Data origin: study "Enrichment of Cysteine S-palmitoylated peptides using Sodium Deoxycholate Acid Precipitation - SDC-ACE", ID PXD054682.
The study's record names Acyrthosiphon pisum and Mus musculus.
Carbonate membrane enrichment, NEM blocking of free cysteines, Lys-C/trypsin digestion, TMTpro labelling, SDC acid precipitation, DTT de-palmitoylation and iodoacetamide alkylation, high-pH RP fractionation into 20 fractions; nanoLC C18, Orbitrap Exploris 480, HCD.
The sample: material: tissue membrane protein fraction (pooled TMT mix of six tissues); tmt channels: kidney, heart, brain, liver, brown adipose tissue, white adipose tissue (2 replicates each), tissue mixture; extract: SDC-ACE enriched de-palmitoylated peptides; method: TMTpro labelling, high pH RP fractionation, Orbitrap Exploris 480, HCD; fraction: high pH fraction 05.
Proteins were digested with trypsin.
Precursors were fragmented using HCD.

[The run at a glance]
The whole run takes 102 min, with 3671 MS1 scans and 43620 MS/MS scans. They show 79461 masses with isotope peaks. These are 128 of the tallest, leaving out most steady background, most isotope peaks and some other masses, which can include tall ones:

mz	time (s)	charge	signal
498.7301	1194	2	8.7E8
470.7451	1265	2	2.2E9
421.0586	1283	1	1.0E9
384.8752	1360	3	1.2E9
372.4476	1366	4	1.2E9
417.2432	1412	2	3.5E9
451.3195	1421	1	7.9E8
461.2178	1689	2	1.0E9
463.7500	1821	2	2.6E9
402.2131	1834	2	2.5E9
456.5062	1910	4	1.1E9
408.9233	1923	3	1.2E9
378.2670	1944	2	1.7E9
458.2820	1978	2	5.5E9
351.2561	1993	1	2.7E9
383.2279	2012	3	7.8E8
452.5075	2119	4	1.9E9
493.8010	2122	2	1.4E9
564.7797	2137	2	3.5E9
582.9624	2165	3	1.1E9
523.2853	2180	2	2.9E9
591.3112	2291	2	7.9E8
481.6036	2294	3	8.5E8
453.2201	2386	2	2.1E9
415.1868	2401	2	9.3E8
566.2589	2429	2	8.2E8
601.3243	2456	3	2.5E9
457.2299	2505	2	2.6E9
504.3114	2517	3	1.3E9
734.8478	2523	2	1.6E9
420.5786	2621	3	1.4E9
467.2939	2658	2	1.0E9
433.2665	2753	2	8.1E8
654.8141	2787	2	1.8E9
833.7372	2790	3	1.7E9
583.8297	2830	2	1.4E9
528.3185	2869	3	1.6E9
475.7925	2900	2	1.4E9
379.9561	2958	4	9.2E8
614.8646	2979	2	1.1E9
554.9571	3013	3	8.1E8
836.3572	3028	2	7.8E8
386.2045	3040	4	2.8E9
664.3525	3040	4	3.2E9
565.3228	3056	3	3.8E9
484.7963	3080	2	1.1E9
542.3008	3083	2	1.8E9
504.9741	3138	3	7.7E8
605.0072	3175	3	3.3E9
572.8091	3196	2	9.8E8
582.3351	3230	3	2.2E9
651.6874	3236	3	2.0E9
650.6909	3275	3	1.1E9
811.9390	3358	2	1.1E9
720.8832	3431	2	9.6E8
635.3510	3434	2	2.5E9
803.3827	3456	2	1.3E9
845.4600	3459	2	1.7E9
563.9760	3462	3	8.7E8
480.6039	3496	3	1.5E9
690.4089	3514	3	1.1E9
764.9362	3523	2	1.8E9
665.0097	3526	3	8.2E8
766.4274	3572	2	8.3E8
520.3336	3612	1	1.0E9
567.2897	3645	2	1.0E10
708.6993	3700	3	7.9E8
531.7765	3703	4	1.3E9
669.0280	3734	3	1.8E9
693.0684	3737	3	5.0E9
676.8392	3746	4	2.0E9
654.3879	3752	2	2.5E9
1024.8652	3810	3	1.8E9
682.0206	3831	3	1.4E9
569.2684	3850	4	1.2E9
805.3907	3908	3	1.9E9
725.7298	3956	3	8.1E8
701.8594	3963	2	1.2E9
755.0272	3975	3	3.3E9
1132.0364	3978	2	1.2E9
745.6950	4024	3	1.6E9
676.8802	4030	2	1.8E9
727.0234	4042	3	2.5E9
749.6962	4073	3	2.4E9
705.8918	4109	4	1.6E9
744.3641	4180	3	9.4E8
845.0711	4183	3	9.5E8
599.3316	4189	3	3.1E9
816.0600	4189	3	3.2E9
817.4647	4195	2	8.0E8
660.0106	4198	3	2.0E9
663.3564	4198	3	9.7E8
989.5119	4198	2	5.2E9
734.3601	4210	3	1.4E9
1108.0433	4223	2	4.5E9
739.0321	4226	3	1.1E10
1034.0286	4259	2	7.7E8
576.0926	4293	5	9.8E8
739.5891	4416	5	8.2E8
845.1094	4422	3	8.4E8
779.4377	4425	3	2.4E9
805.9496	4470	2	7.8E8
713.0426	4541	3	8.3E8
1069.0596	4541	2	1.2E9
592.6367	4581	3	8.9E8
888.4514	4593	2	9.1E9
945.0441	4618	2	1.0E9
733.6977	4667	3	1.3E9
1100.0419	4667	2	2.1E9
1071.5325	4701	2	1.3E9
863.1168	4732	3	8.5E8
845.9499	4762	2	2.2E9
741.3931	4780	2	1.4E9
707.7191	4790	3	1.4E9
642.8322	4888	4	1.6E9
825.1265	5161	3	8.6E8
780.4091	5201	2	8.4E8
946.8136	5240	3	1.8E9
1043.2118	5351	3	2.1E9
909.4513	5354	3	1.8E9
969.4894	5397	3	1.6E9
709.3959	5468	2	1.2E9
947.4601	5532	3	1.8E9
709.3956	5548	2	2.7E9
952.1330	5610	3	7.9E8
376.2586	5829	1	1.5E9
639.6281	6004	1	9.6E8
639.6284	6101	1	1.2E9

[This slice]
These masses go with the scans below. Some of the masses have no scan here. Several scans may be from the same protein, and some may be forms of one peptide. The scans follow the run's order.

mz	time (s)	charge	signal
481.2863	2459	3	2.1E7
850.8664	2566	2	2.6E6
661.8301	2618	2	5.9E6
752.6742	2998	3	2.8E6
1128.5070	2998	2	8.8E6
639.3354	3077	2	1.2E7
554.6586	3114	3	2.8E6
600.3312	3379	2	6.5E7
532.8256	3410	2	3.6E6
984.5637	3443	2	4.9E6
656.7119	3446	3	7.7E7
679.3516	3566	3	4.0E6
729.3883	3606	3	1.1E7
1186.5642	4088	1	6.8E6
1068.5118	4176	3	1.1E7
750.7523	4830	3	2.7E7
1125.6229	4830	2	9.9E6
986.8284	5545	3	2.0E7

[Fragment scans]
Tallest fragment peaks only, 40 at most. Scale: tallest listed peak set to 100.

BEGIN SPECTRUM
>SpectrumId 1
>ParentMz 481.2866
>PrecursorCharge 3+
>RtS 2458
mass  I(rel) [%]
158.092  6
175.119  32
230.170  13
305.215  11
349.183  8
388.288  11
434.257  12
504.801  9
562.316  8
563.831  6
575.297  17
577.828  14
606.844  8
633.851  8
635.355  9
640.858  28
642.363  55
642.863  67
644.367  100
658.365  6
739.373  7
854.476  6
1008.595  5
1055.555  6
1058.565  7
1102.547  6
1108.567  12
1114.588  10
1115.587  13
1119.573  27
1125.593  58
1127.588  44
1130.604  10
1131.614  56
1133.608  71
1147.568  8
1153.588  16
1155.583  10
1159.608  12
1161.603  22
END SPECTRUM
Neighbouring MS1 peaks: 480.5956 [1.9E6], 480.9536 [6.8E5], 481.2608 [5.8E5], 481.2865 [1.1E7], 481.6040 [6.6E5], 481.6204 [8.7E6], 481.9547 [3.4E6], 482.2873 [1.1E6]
Top hit: [TMTpro]-EAGC[Carbamidomethyl]K[TMTpro]LR
Certainty: toss-up
Protein: C->U-editing enzyme APOBEC-2 (Apobec2, Q9WV35), if the peptide is right
Fragment matches:
ion	m/z
y1+	175.119
b5++	577.828
b1+	434.257
whole tag	305.215
y6++	504.801
b3+	562.316
y1-NH3+	158.092
y6+	1008.595

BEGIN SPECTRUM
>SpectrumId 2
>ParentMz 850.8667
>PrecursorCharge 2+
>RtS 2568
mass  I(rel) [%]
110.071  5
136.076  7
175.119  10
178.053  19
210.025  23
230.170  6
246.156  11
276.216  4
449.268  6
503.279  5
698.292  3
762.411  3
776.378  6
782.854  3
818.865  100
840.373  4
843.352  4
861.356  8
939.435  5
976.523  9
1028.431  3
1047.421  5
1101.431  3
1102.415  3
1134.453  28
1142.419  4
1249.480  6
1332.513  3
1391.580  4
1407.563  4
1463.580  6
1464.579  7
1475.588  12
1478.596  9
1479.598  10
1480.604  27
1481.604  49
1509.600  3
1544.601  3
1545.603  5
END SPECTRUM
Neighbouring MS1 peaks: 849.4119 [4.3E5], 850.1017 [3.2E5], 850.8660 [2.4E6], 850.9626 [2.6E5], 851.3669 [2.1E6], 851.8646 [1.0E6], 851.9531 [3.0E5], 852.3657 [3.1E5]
Top hit: [TMTpro]-M[Oxidation]DSGEYYC[Carbamidomethyl]EAR
Certainty: near certain
Protein: Junctional adhesion molecule B (Jam2, Q9JI59)
Fragment matches:
ion	m/z
p-CH4SO++	818.865
y9+	1134.453
y2+	246.156
y1+	175.119
y6+	861.356
immonium Y	136.076
b5-CH4SO+	776.378
y10+	1249.480
b2-CH4SO+	503.279
b6-CH4SO+	939.435
y8+	1047.421
b5+	840.373
y6-H2O+	843.352
b9-CH4SO+	1391.580
y5+	698.292

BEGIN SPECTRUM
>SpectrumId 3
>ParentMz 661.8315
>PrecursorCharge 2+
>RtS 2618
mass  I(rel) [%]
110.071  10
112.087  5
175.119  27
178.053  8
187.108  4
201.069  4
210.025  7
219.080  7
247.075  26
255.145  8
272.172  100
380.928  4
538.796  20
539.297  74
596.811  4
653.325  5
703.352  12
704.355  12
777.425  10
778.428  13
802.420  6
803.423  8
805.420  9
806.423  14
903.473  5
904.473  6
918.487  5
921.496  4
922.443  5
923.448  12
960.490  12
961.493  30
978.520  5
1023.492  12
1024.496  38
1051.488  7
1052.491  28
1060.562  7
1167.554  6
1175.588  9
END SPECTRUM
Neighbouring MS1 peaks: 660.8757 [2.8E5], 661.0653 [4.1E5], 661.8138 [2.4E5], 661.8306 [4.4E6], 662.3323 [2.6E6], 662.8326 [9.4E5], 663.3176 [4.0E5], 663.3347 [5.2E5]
Top hit: MDVGTVYREPR
Certainty: likely
Protein: Dysferlin (Dysf, Q9ESD7), if the peptide is right
Fragment matches:
ion	m/z
y2+	272.172
y1+	175.119
b2+	247.075
y9++	538.796
a9+	1023.492
y5-NH3+	703.352
y8-NH3+	960.490
y2-NH3+	255.145
b9+	1051.488
a2+	219.080
y6-NH3+	802.420
immonium R-NH3	112.087
y7-NH3+	903.473
b8+	922.443

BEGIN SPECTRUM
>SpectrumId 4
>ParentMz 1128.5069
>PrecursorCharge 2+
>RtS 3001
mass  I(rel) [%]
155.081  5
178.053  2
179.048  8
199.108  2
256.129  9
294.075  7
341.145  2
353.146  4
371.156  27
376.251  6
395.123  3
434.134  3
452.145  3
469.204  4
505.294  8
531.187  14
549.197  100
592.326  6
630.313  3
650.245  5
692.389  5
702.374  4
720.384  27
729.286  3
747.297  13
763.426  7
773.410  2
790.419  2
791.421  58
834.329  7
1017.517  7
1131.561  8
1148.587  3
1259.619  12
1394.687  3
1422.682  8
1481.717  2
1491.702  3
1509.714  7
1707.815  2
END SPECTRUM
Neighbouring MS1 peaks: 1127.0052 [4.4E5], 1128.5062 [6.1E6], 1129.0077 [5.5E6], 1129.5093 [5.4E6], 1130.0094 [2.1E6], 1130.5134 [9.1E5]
Top hit: [TMTpro]-AESQAPENQYSPTPGTDC[Carbamidomethyl]
Certainty: near certain
Protein: Complement component C1q receptor (Cd93, O89103)
Fragment matches:
ion	m/z
y5+	549.197
b5+	791.421
b4+	720.384
int. PGTD	371.156
y5-H2O+	531.187
y7+	747.297
b9+	1259.619
int. TPG	256.129
b8+	1131.561
y1+	179.048
b10+	1422.682
b2+	505.294
b7+	1017.517
y8+	834.329
y2+	294.075
b11+	1509.714
a5+	763.426
b3+	592.326
b1+	376.251
int. PG	155.081
y6+	650.245
a4+	692.389
b4-H2O+	702.374
int. PENQ	469.204
y3+	395.123
a10+	1394.687
y4-H2O+	434.134
b11-H2O+	1491.702
y4+	452.145
y7-H2O+	729.286
a11+	1481.717
b5-H2O+	773.410
int. PT	199.108
b13+	1707.815
int. PEN	341.145

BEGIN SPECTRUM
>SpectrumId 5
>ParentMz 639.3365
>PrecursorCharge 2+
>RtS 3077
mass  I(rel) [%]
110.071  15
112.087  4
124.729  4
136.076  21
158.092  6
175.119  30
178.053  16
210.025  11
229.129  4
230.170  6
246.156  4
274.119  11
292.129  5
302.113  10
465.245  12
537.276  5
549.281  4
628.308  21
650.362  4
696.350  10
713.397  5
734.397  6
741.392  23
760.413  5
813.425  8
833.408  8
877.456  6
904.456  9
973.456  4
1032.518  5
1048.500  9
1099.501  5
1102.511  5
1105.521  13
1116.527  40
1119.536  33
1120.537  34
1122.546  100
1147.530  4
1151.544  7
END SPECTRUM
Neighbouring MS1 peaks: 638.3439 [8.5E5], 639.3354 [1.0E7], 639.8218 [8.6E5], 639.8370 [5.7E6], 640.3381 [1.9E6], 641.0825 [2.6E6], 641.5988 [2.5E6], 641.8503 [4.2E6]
Top hit: [TMTpro]-C[Carbamidomethyl]YLYQAR
Certainty: very likely
Other possibilities: [TMTpro]-C[Carbamidomethyl]YIYQAR (long shot)
Protein: Dysferlin (Dysf, Q9ESD7) (or a close relative)
Fragment matches, assuming the first:
ion	m/z
y1+	175.119
b3+	741.392
b2+	628.308
immonium Y	136.076
b1+	465.245
b4+	904.456
y6+	813.425
y1-NH3+	158.092
a3+	713.397
b5+	1032.518
y4+	537.276
y2+	246.156
y5+	650.362
immonium R-NH3	112.087
y2-NH3+	229.129

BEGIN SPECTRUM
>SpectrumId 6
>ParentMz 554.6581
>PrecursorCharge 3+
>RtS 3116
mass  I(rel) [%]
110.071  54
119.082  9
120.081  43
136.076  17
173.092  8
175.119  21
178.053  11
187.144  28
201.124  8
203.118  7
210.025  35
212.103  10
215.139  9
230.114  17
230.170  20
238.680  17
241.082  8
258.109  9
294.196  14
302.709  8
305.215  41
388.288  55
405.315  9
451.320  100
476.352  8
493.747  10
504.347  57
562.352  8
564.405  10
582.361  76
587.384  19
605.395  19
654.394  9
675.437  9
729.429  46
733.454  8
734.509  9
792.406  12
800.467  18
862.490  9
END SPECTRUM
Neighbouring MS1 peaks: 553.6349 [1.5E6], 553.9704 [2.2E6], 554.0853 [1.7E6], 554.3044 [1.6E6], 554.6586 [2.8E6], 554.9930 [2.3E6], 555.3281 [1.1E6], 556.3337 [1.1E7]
Top hit: K[TMTpro]ATQEAFMK[TMTpro]
Certainty: very likely
Protein: Fructose-bisphosphate aldolase B (Aldob, Q91Y97)
Fragment matches:
ion	m/z
y1+	451.320
y2+	582.361
b2+	504.347
y3+	729.429
immonium F	120.081
whole tag	305.215
b3+	605.395
b3-H2O+	587.384
y4+	800.467
int. TQ	230.114
b3-H2O++	294.196
int. TQ-H2O	212.103
int. QE	258.109
a1+	405.315
b5+	862.490
b4+	733.454
int. AT	173.092
a2+	476.352

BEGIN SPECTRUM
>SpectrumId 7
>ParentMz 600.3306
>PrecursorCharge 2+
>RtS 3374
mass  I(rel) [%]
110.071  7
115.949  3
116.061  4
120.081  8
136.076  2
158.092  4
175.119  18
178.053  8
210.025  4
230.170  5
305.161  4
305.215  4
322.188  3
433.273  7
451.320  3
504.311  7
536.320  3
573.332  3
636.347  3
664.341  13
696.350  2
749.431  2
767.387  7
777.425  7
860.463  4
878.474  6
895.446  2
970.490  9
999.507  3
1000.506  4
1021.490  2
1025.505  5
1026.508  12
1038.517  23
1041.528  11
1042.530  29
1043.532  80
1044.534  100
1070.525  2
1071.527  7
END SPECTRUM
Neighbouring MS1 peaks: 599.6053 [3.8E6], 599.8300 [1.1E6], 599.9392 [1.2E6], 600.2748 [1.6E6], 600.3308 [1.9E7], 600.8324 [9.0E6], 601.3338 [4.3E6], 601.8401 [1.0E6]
Top hit: [TMTpro]-QAC[Carbamidomethyl]LTFR
Certainty: near certain
Protein: 2-aminoethanethiol dioxygenase (Ado, Q6PDY2)
Fragment matches:
ion	m/z
y1+	175.119
b3+	664.341
immonium F	120.081
b2+	504.311
b1+	433.273
y6+	767.387
b4+	777.425
b5+	878.474
y2-NH3+	305.161
whole tag	305.215
y1-NH3+	158.092
b5-H2O+	860.463
y2+	322.188
a3+	636.347
y4+	536.320
y5+	696.350
a4+	749.431

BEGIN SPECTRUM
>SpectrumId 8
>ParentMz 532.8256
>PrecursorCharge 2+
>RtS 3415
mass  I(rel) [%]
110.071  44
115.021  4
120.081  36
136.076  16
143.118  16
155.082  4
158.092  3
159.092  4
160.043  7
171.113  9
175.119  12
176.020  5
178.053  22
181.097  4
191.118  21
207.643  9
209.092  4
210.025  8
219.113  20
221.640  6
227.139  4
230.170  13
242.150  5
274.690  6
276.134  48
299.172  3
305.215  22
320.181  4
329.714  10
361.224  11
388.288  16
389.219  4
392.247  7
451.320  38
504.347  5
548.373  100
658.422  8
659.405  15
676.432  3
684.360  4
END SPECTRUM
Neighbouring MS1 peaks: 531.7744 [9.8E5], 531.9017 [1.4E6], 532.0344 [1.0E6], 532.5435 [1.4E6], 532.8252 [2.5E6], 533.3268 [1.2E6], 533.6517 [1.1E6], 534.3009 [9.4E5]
Top hit: AFGLQPK[TMTpro]
Certainty: near certain
Protein: Dysferlin (Dysf, Q9ESD7)
Fragment matches:
ion	m/z
y2+	548.373
b3+	276.134
y1+	451.320
immonium F	120.081
whole tag	305.215
a2+	191.118
b2+	219.113
int. GL-CO	143.118
y3-NH3+	659.405
a4+	361.224
int. GL	171.113
y3-H2O+	658.422
int. LQ	242.150
b4+	389.219
int. GLQ	299.172
y3+	676.432

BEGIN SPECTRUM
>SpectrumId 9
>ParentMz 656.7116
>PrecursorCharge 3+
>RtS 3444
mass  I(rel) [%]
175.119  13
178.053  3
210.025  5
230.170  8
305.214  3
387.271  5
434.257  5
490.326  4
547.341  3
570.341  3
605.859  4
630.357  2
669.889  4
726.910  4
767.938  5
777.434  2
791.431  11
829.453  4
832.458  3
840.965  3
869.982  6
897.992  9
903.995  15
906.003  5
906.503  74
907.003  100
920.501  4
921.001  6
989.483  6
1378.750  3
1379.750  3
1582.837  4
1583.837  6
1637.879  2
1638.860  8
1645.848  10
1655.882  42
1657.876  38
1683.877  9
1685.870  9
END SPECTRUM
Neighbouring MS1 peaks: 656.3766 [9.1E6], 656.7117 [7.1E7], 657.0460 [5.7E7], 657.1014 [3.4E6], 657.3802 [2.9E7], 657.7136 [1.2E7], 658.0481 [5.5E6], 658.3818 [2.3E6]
Top hit: [TMTpro]-ELK[TMTpro]C[Carbamidomethyl]AQNEVLR
Certainty: near certain
Protein: Coiled-coil domain-containing protein 136 (Ccdc136, Q3TVA9)
Fragment matches:
ion	m/z
y1+	175.119
b8++	791.431
y8+	989.483
b1+	434.257
y10++	767.938
y3+	387.271
y7+	829.453
b7++	726.910
b6++	669.889
b5++	605.859
b3++	490.326
b9-NH3++	832.458
b4++	570.341
b9++	840.965
whole tag	305.214
b2+	547.341
y5+	630.357

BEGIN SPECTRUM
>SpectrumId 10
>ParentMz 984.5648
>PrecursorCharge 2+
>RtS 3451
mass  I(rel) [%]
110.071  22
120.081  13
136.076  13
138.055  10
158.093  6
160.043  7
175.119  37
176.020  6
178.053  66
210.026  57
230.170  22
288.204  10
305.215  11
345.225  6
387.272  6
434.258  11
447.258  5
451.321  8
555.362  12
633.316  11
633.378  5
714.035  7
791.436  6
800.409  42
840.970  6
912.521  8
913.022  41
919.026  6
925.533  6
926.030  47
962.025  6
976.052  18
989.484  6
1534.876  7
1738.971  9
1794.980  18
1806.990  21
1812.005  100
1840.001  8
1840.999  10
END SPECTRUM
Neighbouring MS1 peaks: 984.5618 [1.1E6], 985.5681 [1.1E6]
Same neutral mass as scan 9, at another charge and at about the same time. The peaks in common include scan 9's b1+, b8++, b9++, y1+, y3+ and y8+.
Top hit: [TMTpro]-ELK[TMTpro]C[Carbamidomethyl]AQNEVLR
Certainty: near certain
Protein: Coiled-coil domain-containing protein 136 (Ccdc136, Q3TVA9)
Fragment matches:
ion	m/z
y1+	175.119
p-NH3++	976.052
b1+	434.258
whole tag	305.215
y2+	288.204
y10+	1534.876
b8++	791.436
b9++	840.970
y3+	387.272
y1-NH3+	158.093
y8+	989.484

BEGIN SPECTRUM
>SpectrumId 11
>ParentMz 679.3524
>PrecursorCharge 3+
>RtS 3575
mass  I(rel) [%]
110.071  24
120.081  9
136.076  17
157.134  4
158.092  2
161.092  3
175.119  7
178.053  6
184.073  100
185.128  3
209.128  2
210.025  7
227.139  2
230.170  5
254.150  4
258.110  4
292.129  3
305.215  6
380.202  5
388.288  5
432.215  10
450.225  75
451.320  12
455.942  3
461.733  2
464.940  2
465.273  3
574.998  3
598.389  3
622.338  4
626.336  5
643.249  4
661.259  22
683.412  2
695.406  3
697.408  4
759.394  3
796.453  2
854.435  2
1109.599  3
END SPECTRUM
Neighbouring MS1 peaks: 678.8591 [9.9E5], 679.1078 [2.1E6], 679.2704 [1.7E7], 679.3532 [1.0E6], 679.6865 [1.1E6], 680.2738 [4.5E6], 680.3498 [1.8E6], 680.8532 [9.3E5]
Top hit: [TMTpro]-SETHYFLC[Carbamidomethyl]NEK[TMTpro]
Certainty: near certain
Protein: Complement component C1q receptor (Cd93, O89103)
Fragment matches:
ion	m/z
immonium H	110.071
immonium Y	136.076
y1+	451.320
immonium F	120.081
whole tag	305.215
b4++	380.202
b3+	622.338
b4+	759.394
b5++	461.733
y4+	854.435

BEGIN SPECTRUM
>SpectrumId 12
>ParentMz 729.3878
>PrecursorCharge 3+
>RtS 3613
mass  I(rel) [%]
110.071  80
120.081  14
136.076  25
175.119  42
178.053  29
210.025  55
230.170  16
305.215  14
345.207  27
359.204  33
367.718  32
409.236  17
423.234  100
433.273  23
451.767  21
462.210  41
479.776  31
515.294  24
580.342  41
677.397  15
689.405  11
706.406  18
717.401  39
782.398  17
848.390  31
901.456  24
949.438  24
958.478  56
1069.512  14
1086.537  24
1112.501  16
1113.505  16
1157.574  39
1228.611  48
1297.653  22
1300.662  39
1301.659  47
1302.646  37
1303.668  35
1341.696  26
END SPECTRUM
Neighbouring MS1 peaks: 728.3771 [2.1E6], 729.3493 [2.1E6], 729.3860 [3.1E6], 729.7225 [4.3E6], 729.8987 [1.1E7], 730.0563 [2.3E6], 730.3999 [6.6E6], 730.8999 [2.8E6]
Top hit: [TMTpro]-QFHQLAAQGPQEC[Carbamidomethyl]LVR
Certainty: near certain
Protein: Dysferlin (Dysf, Q9ESD7)
Fragment matches:
ion	m/z
b4++	423.234
immonium H	110.071
y8+	958.478
y11+	1228.611
y1+	175.119
b2+	580.342
b3+	717.401
y10+	1157.574
b3++	359.204
b5++	479.776
y12+	1341.696
y7+	901.456
b6++	515.294
y9+	1086.537
b1+	433.273
immonium F	120.081
y9-NH3+	1069.512
whole tag	305.215
a3+	689.405

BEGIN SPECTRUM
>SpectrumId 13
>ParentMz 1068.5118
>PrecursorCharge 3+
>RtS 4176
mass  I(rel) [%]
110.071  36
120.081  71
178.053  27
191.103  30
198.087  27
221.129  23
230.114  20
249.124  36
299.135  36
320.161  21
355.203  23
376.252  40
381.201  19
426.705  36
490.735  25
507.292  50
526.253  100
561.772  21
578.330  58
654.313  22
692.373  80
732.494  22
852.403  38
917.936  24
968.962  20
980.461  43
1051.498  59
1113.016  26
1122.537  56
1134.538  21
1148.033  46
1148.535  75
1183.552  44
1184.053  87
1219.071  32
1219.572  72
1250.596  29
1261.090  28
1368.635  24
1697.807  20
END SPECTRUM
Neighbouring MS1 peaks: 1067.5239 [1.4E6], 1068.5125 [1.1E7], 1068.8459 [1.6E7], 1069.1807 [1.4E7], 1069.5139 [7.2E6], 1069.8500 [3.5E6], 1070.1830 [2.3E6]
Top hit: [TMTpro]-AMANC[Carbamidomethyl]QAAQGQYVHTGSSGAAATQSLFTA
Certainty: near certain
Protein: Fructose-bisphosphate aldolase B (Aldob, Q91Y97)
Fragment matches:
ion	m/z
b21++ 13C	1184.053
b4+	692.373
b20++ 13C	1148.535
b22++ 13C	1219.572
immonium F	120.081
b7+	1051.498
b3+	578.330
b8+	1122.537
b2+	507.292
b20++	1148.033
b21++	1183.552
b6+	980.461
b1+	376.252
b5+	852.403
int. FT	249.124
immonium H	110.071
b22++	1219.071
y2+	191.103
b9+	1250.596
b23-NH3++	1261.090
b14++	917.936
b25-NH3++	1368.635
int. FT-CO	221.129
y3-H2O+	320.161
int. TQ	230.114
y20-NH3++	968.962
b13+	1697.807

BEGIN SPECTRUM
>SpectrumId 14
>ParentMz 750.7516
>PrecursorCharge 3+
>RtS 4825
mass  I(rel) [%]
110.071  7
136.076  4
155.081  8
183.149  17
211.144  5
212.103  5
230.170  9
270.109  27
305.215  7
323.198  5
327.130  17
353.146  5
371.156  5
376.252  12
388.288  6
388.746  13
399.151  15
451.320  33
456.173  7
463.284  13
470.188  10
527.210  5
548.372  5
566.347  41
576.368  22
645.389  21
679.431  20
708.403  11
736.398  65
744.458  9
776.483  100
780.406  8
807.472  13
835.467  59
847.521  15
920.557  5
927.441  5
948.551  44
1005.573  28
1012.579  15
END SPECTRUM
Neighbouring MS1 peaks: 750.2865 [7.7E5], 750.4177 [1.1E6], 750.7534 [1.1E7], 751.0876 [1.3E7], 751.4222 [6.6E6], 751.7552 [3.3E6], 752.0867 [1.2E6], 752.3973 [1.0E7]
Top hit: [TMTpro]-ASLC[Carbamidomethyl]VLGPGDEAPLDK[TMTpro]
Certainty: near certain
Protein: Dysferlin (Dysf, Q9ESD7)
Fragment matches:
ion	m/z
y4+	776.483
b4+	736.398
b5+	835.467
b6+	948.551
y2+	566.347
y1+	451.320
b7+	1005.573
int. PGD	270.109
b3+	576.368
y3+	679.431
int. GPGD	327.130
int. PL-CO	183.149
y5+	847.521
int. PGDE	399.151
b2+	463.284
y4++	388.746
a5+	807.472
b1+	376.252
a4+	708.403
int. PGDEA	470.188
int. GP	155.081
whole tag	305.215
a6+	920.557
int. GPG	212.103
int. PL	211.144
a3+	548.372

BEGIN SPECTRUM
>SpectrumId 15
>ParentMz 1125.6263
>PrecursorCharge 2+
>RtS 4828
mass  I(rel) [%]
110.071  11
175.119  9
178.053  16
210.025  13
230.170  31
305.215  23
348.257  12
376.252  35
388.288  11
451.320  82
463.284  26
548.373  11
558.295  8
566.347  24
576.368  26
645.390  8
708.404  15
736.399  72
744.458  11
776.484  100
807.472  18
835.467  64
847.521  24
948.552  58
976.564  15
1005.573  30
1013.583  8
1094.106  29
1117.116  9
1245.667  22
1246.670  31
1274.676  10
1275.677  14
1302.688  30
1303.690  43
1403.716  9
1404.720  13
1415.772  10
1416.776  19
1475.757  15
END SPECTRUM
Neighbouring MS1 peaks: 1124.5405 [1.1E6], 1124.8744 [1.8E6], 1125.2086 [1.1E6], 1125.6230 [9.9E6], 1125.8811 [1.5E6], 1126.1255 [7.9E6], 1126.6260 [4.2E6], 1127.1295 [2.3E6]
Same neutral mass as scan 14, in a different charge state and at about the same time. Shared peaks include scan 14's b4+, b5+, b6+, b7+, y1+, y2+, y4+ and y5+.
Top hit: [TMTpro]-ASLC[Carbamidomethyl]VLGPGDEAPLDK[TMTpro]
Certainty: very likely
Protein: Dysferlin (Dysf, Q9ESD7)
Fragment matches:
ion	m/z
y4+	776.484
y1+	451.320
b4+	736.399
b5+	835.467
b6+	948.552
y10+ 13C	1303.690
b1+	376.252
y9+ 13C	1246.670
y10+	1302.688
b7+	1005.573
b3+	576.368
b2+	463.284
y5+	847.521
y2+	566.347
whole tag	305.215
y9+	1245.667
a5+	807.472
y6+	976.564
a4+	708.404
b10+ 13C	1275.677
b11+ 13C	1404.720
a1+	348.257
a3+	548.373
y11+	1415.772
b10+	1274.676
p-NH3++	1117.116
b11+	1403.716

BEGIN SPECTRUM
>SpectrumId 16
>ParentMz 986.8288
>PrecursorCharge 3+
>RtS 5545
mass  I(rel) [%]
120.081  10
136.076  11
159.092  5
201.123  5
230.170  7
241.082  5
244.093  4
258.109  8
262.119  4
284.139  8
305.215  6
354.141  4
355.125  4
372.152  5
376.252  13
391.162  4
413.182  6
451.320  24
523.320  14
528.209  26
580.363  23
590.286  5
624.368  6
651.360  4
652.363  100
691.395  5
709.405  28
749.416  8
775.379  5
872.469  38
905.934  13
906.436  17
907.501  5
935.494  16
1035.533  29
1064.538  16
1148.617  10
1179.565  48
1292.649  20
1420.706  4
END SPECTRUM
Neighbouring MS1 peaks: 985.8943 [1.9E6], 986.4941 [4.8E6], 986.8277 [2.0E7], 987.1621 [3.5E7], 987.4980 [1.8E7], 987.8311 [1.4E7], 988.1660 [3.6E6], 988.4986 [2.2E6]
Top hit: [TMTpro]-AFEPWEDIQENFLYYEEK[TMTpro]
Certainty: near certain
Protein: C->U-editing enzyme APOBEC-2 (Apobec2, Q9WV35)
Fragment matches:
ion	m/z
b3+	652.363
b7+	1179.565
y4+	872.469
y5+	1035.533
y3+	709.405
int. PWED	528.209
y1+	451.320
y2+	580.363
b8+	1292.649
b5+	935.494
b6+	1064.538
b2+	523.320
b1+	376.252
immonium Y	136.076
immonium F	120.081
y6+	1148.617
b4+	749.416
int. QE	258.109
int. PW	284.139
a3+	624.368
whole tag	305.215
int. EPW	413.182
int. QEN	372.152
a5+	907.501
y3-H2O+	691.395
immonium W	159.092
b9+	1420.706
int. NF	262.119
int. QEN-H2O	354.141
int. EN	244.093
int. ENF	391.162

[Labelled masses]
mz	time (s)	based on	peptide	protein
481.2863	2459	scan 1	[TMTpro]-EAGC[Carbamidomethyl]K[TMTpro]LR (uncertain)	Apobec2, if the peptide is right
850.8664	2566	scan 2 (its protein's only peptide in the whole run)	[TMTpro]-M[Oxidation]DSGEYYC[Carbamidomethyl]EAR	Jam2 (rests on one peptide)
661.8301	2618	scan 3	MDVGTVYREPR (uncertain)	Dysf, if the peptide is right
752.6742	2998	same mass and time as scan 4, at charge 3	[TMTpro]-AESQAPENQYSPTPGTDC[Carbamidomethyl]	Cd93
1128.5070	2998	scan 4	[TMTpro]-AESQAPENQYSPTPGTDC[Carbamidomethyl]	Cd93
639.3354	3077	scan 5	[TMTpro]-C[Carbamidomethyl]YLYQAR	Dysf (or a close relative)
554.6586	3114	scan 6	K[TMTpro]ATQEAFMK[TMTpro]	Aldob
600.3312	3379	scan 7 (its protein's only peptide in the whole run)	[TMTpro]-QAC[Carbamidomethyl]LTFR	Ado (rests on one peptide)
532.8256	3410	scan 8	AFGLQPK[TMTpro]	Dysf
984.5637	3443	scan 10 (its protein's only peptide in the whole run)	[TMTpro]-ELK[TMTpro]C[Carbamidomethyl]AQNEVLR	Ccdc136 (rests on one peptide)
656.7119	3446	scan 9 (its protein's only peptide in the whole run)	[TMTpro]-ELK[TMTpro]C[Carbamidomethyl]AQNEVLR	Ccdc136 (rests on one peptide)
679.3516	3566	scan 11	[TMTpro]-SETHYFLC[Carbamidomethyl]NEK[TMTpro]	Cd93
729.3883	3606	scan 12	[TMTpro]-QFHQLAAQGPQEC[Carbamidomethyl]LVR	Dysf
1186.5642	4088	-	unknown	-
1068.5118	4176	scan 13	[TMTpro]-AMANC[Carbamidomethyl]QAAQGQYVHTGSSGAAATQSLFTA	Aldob
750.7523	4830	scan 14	[TMTpro]-ASLC[Carbamidomethyl]VLGPGDEAPLDK[TMTpro]	Dysf
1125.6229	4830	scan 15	[TMTpro]-ASLC[Carbamidomethyl]VLGPGDEAPLDK[TMTpro]	Dysf
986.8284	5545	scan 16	[TMTpro]-AFEPWEDIQENFLYYEEK[TMTpro]	Apobec2

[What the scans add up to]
- Scans 4 and 11: 2 peptides of Complement component C1q receptor (Cd93, O89103). These scans cover residues 230-240 and 627-644 of its 644 residues.
- Scans 5, 8, 12, 14 and 15: 4 peptides of Dysferlin (Dysf, Q9ESD7). These scans cover residues 341-356, 1166-1172, 1576-1591 and 1597-1603 of its 2090 residues. 1 of the peptides could also come from a close relative. Scan 3 may belong here too.
- Scans 6 and 13: 2 peptides of Fructose-bisphosphate aldolase B (Aldob, Q91Y97). These scans cover residues 322-330 and 332-360 of its 364 residues.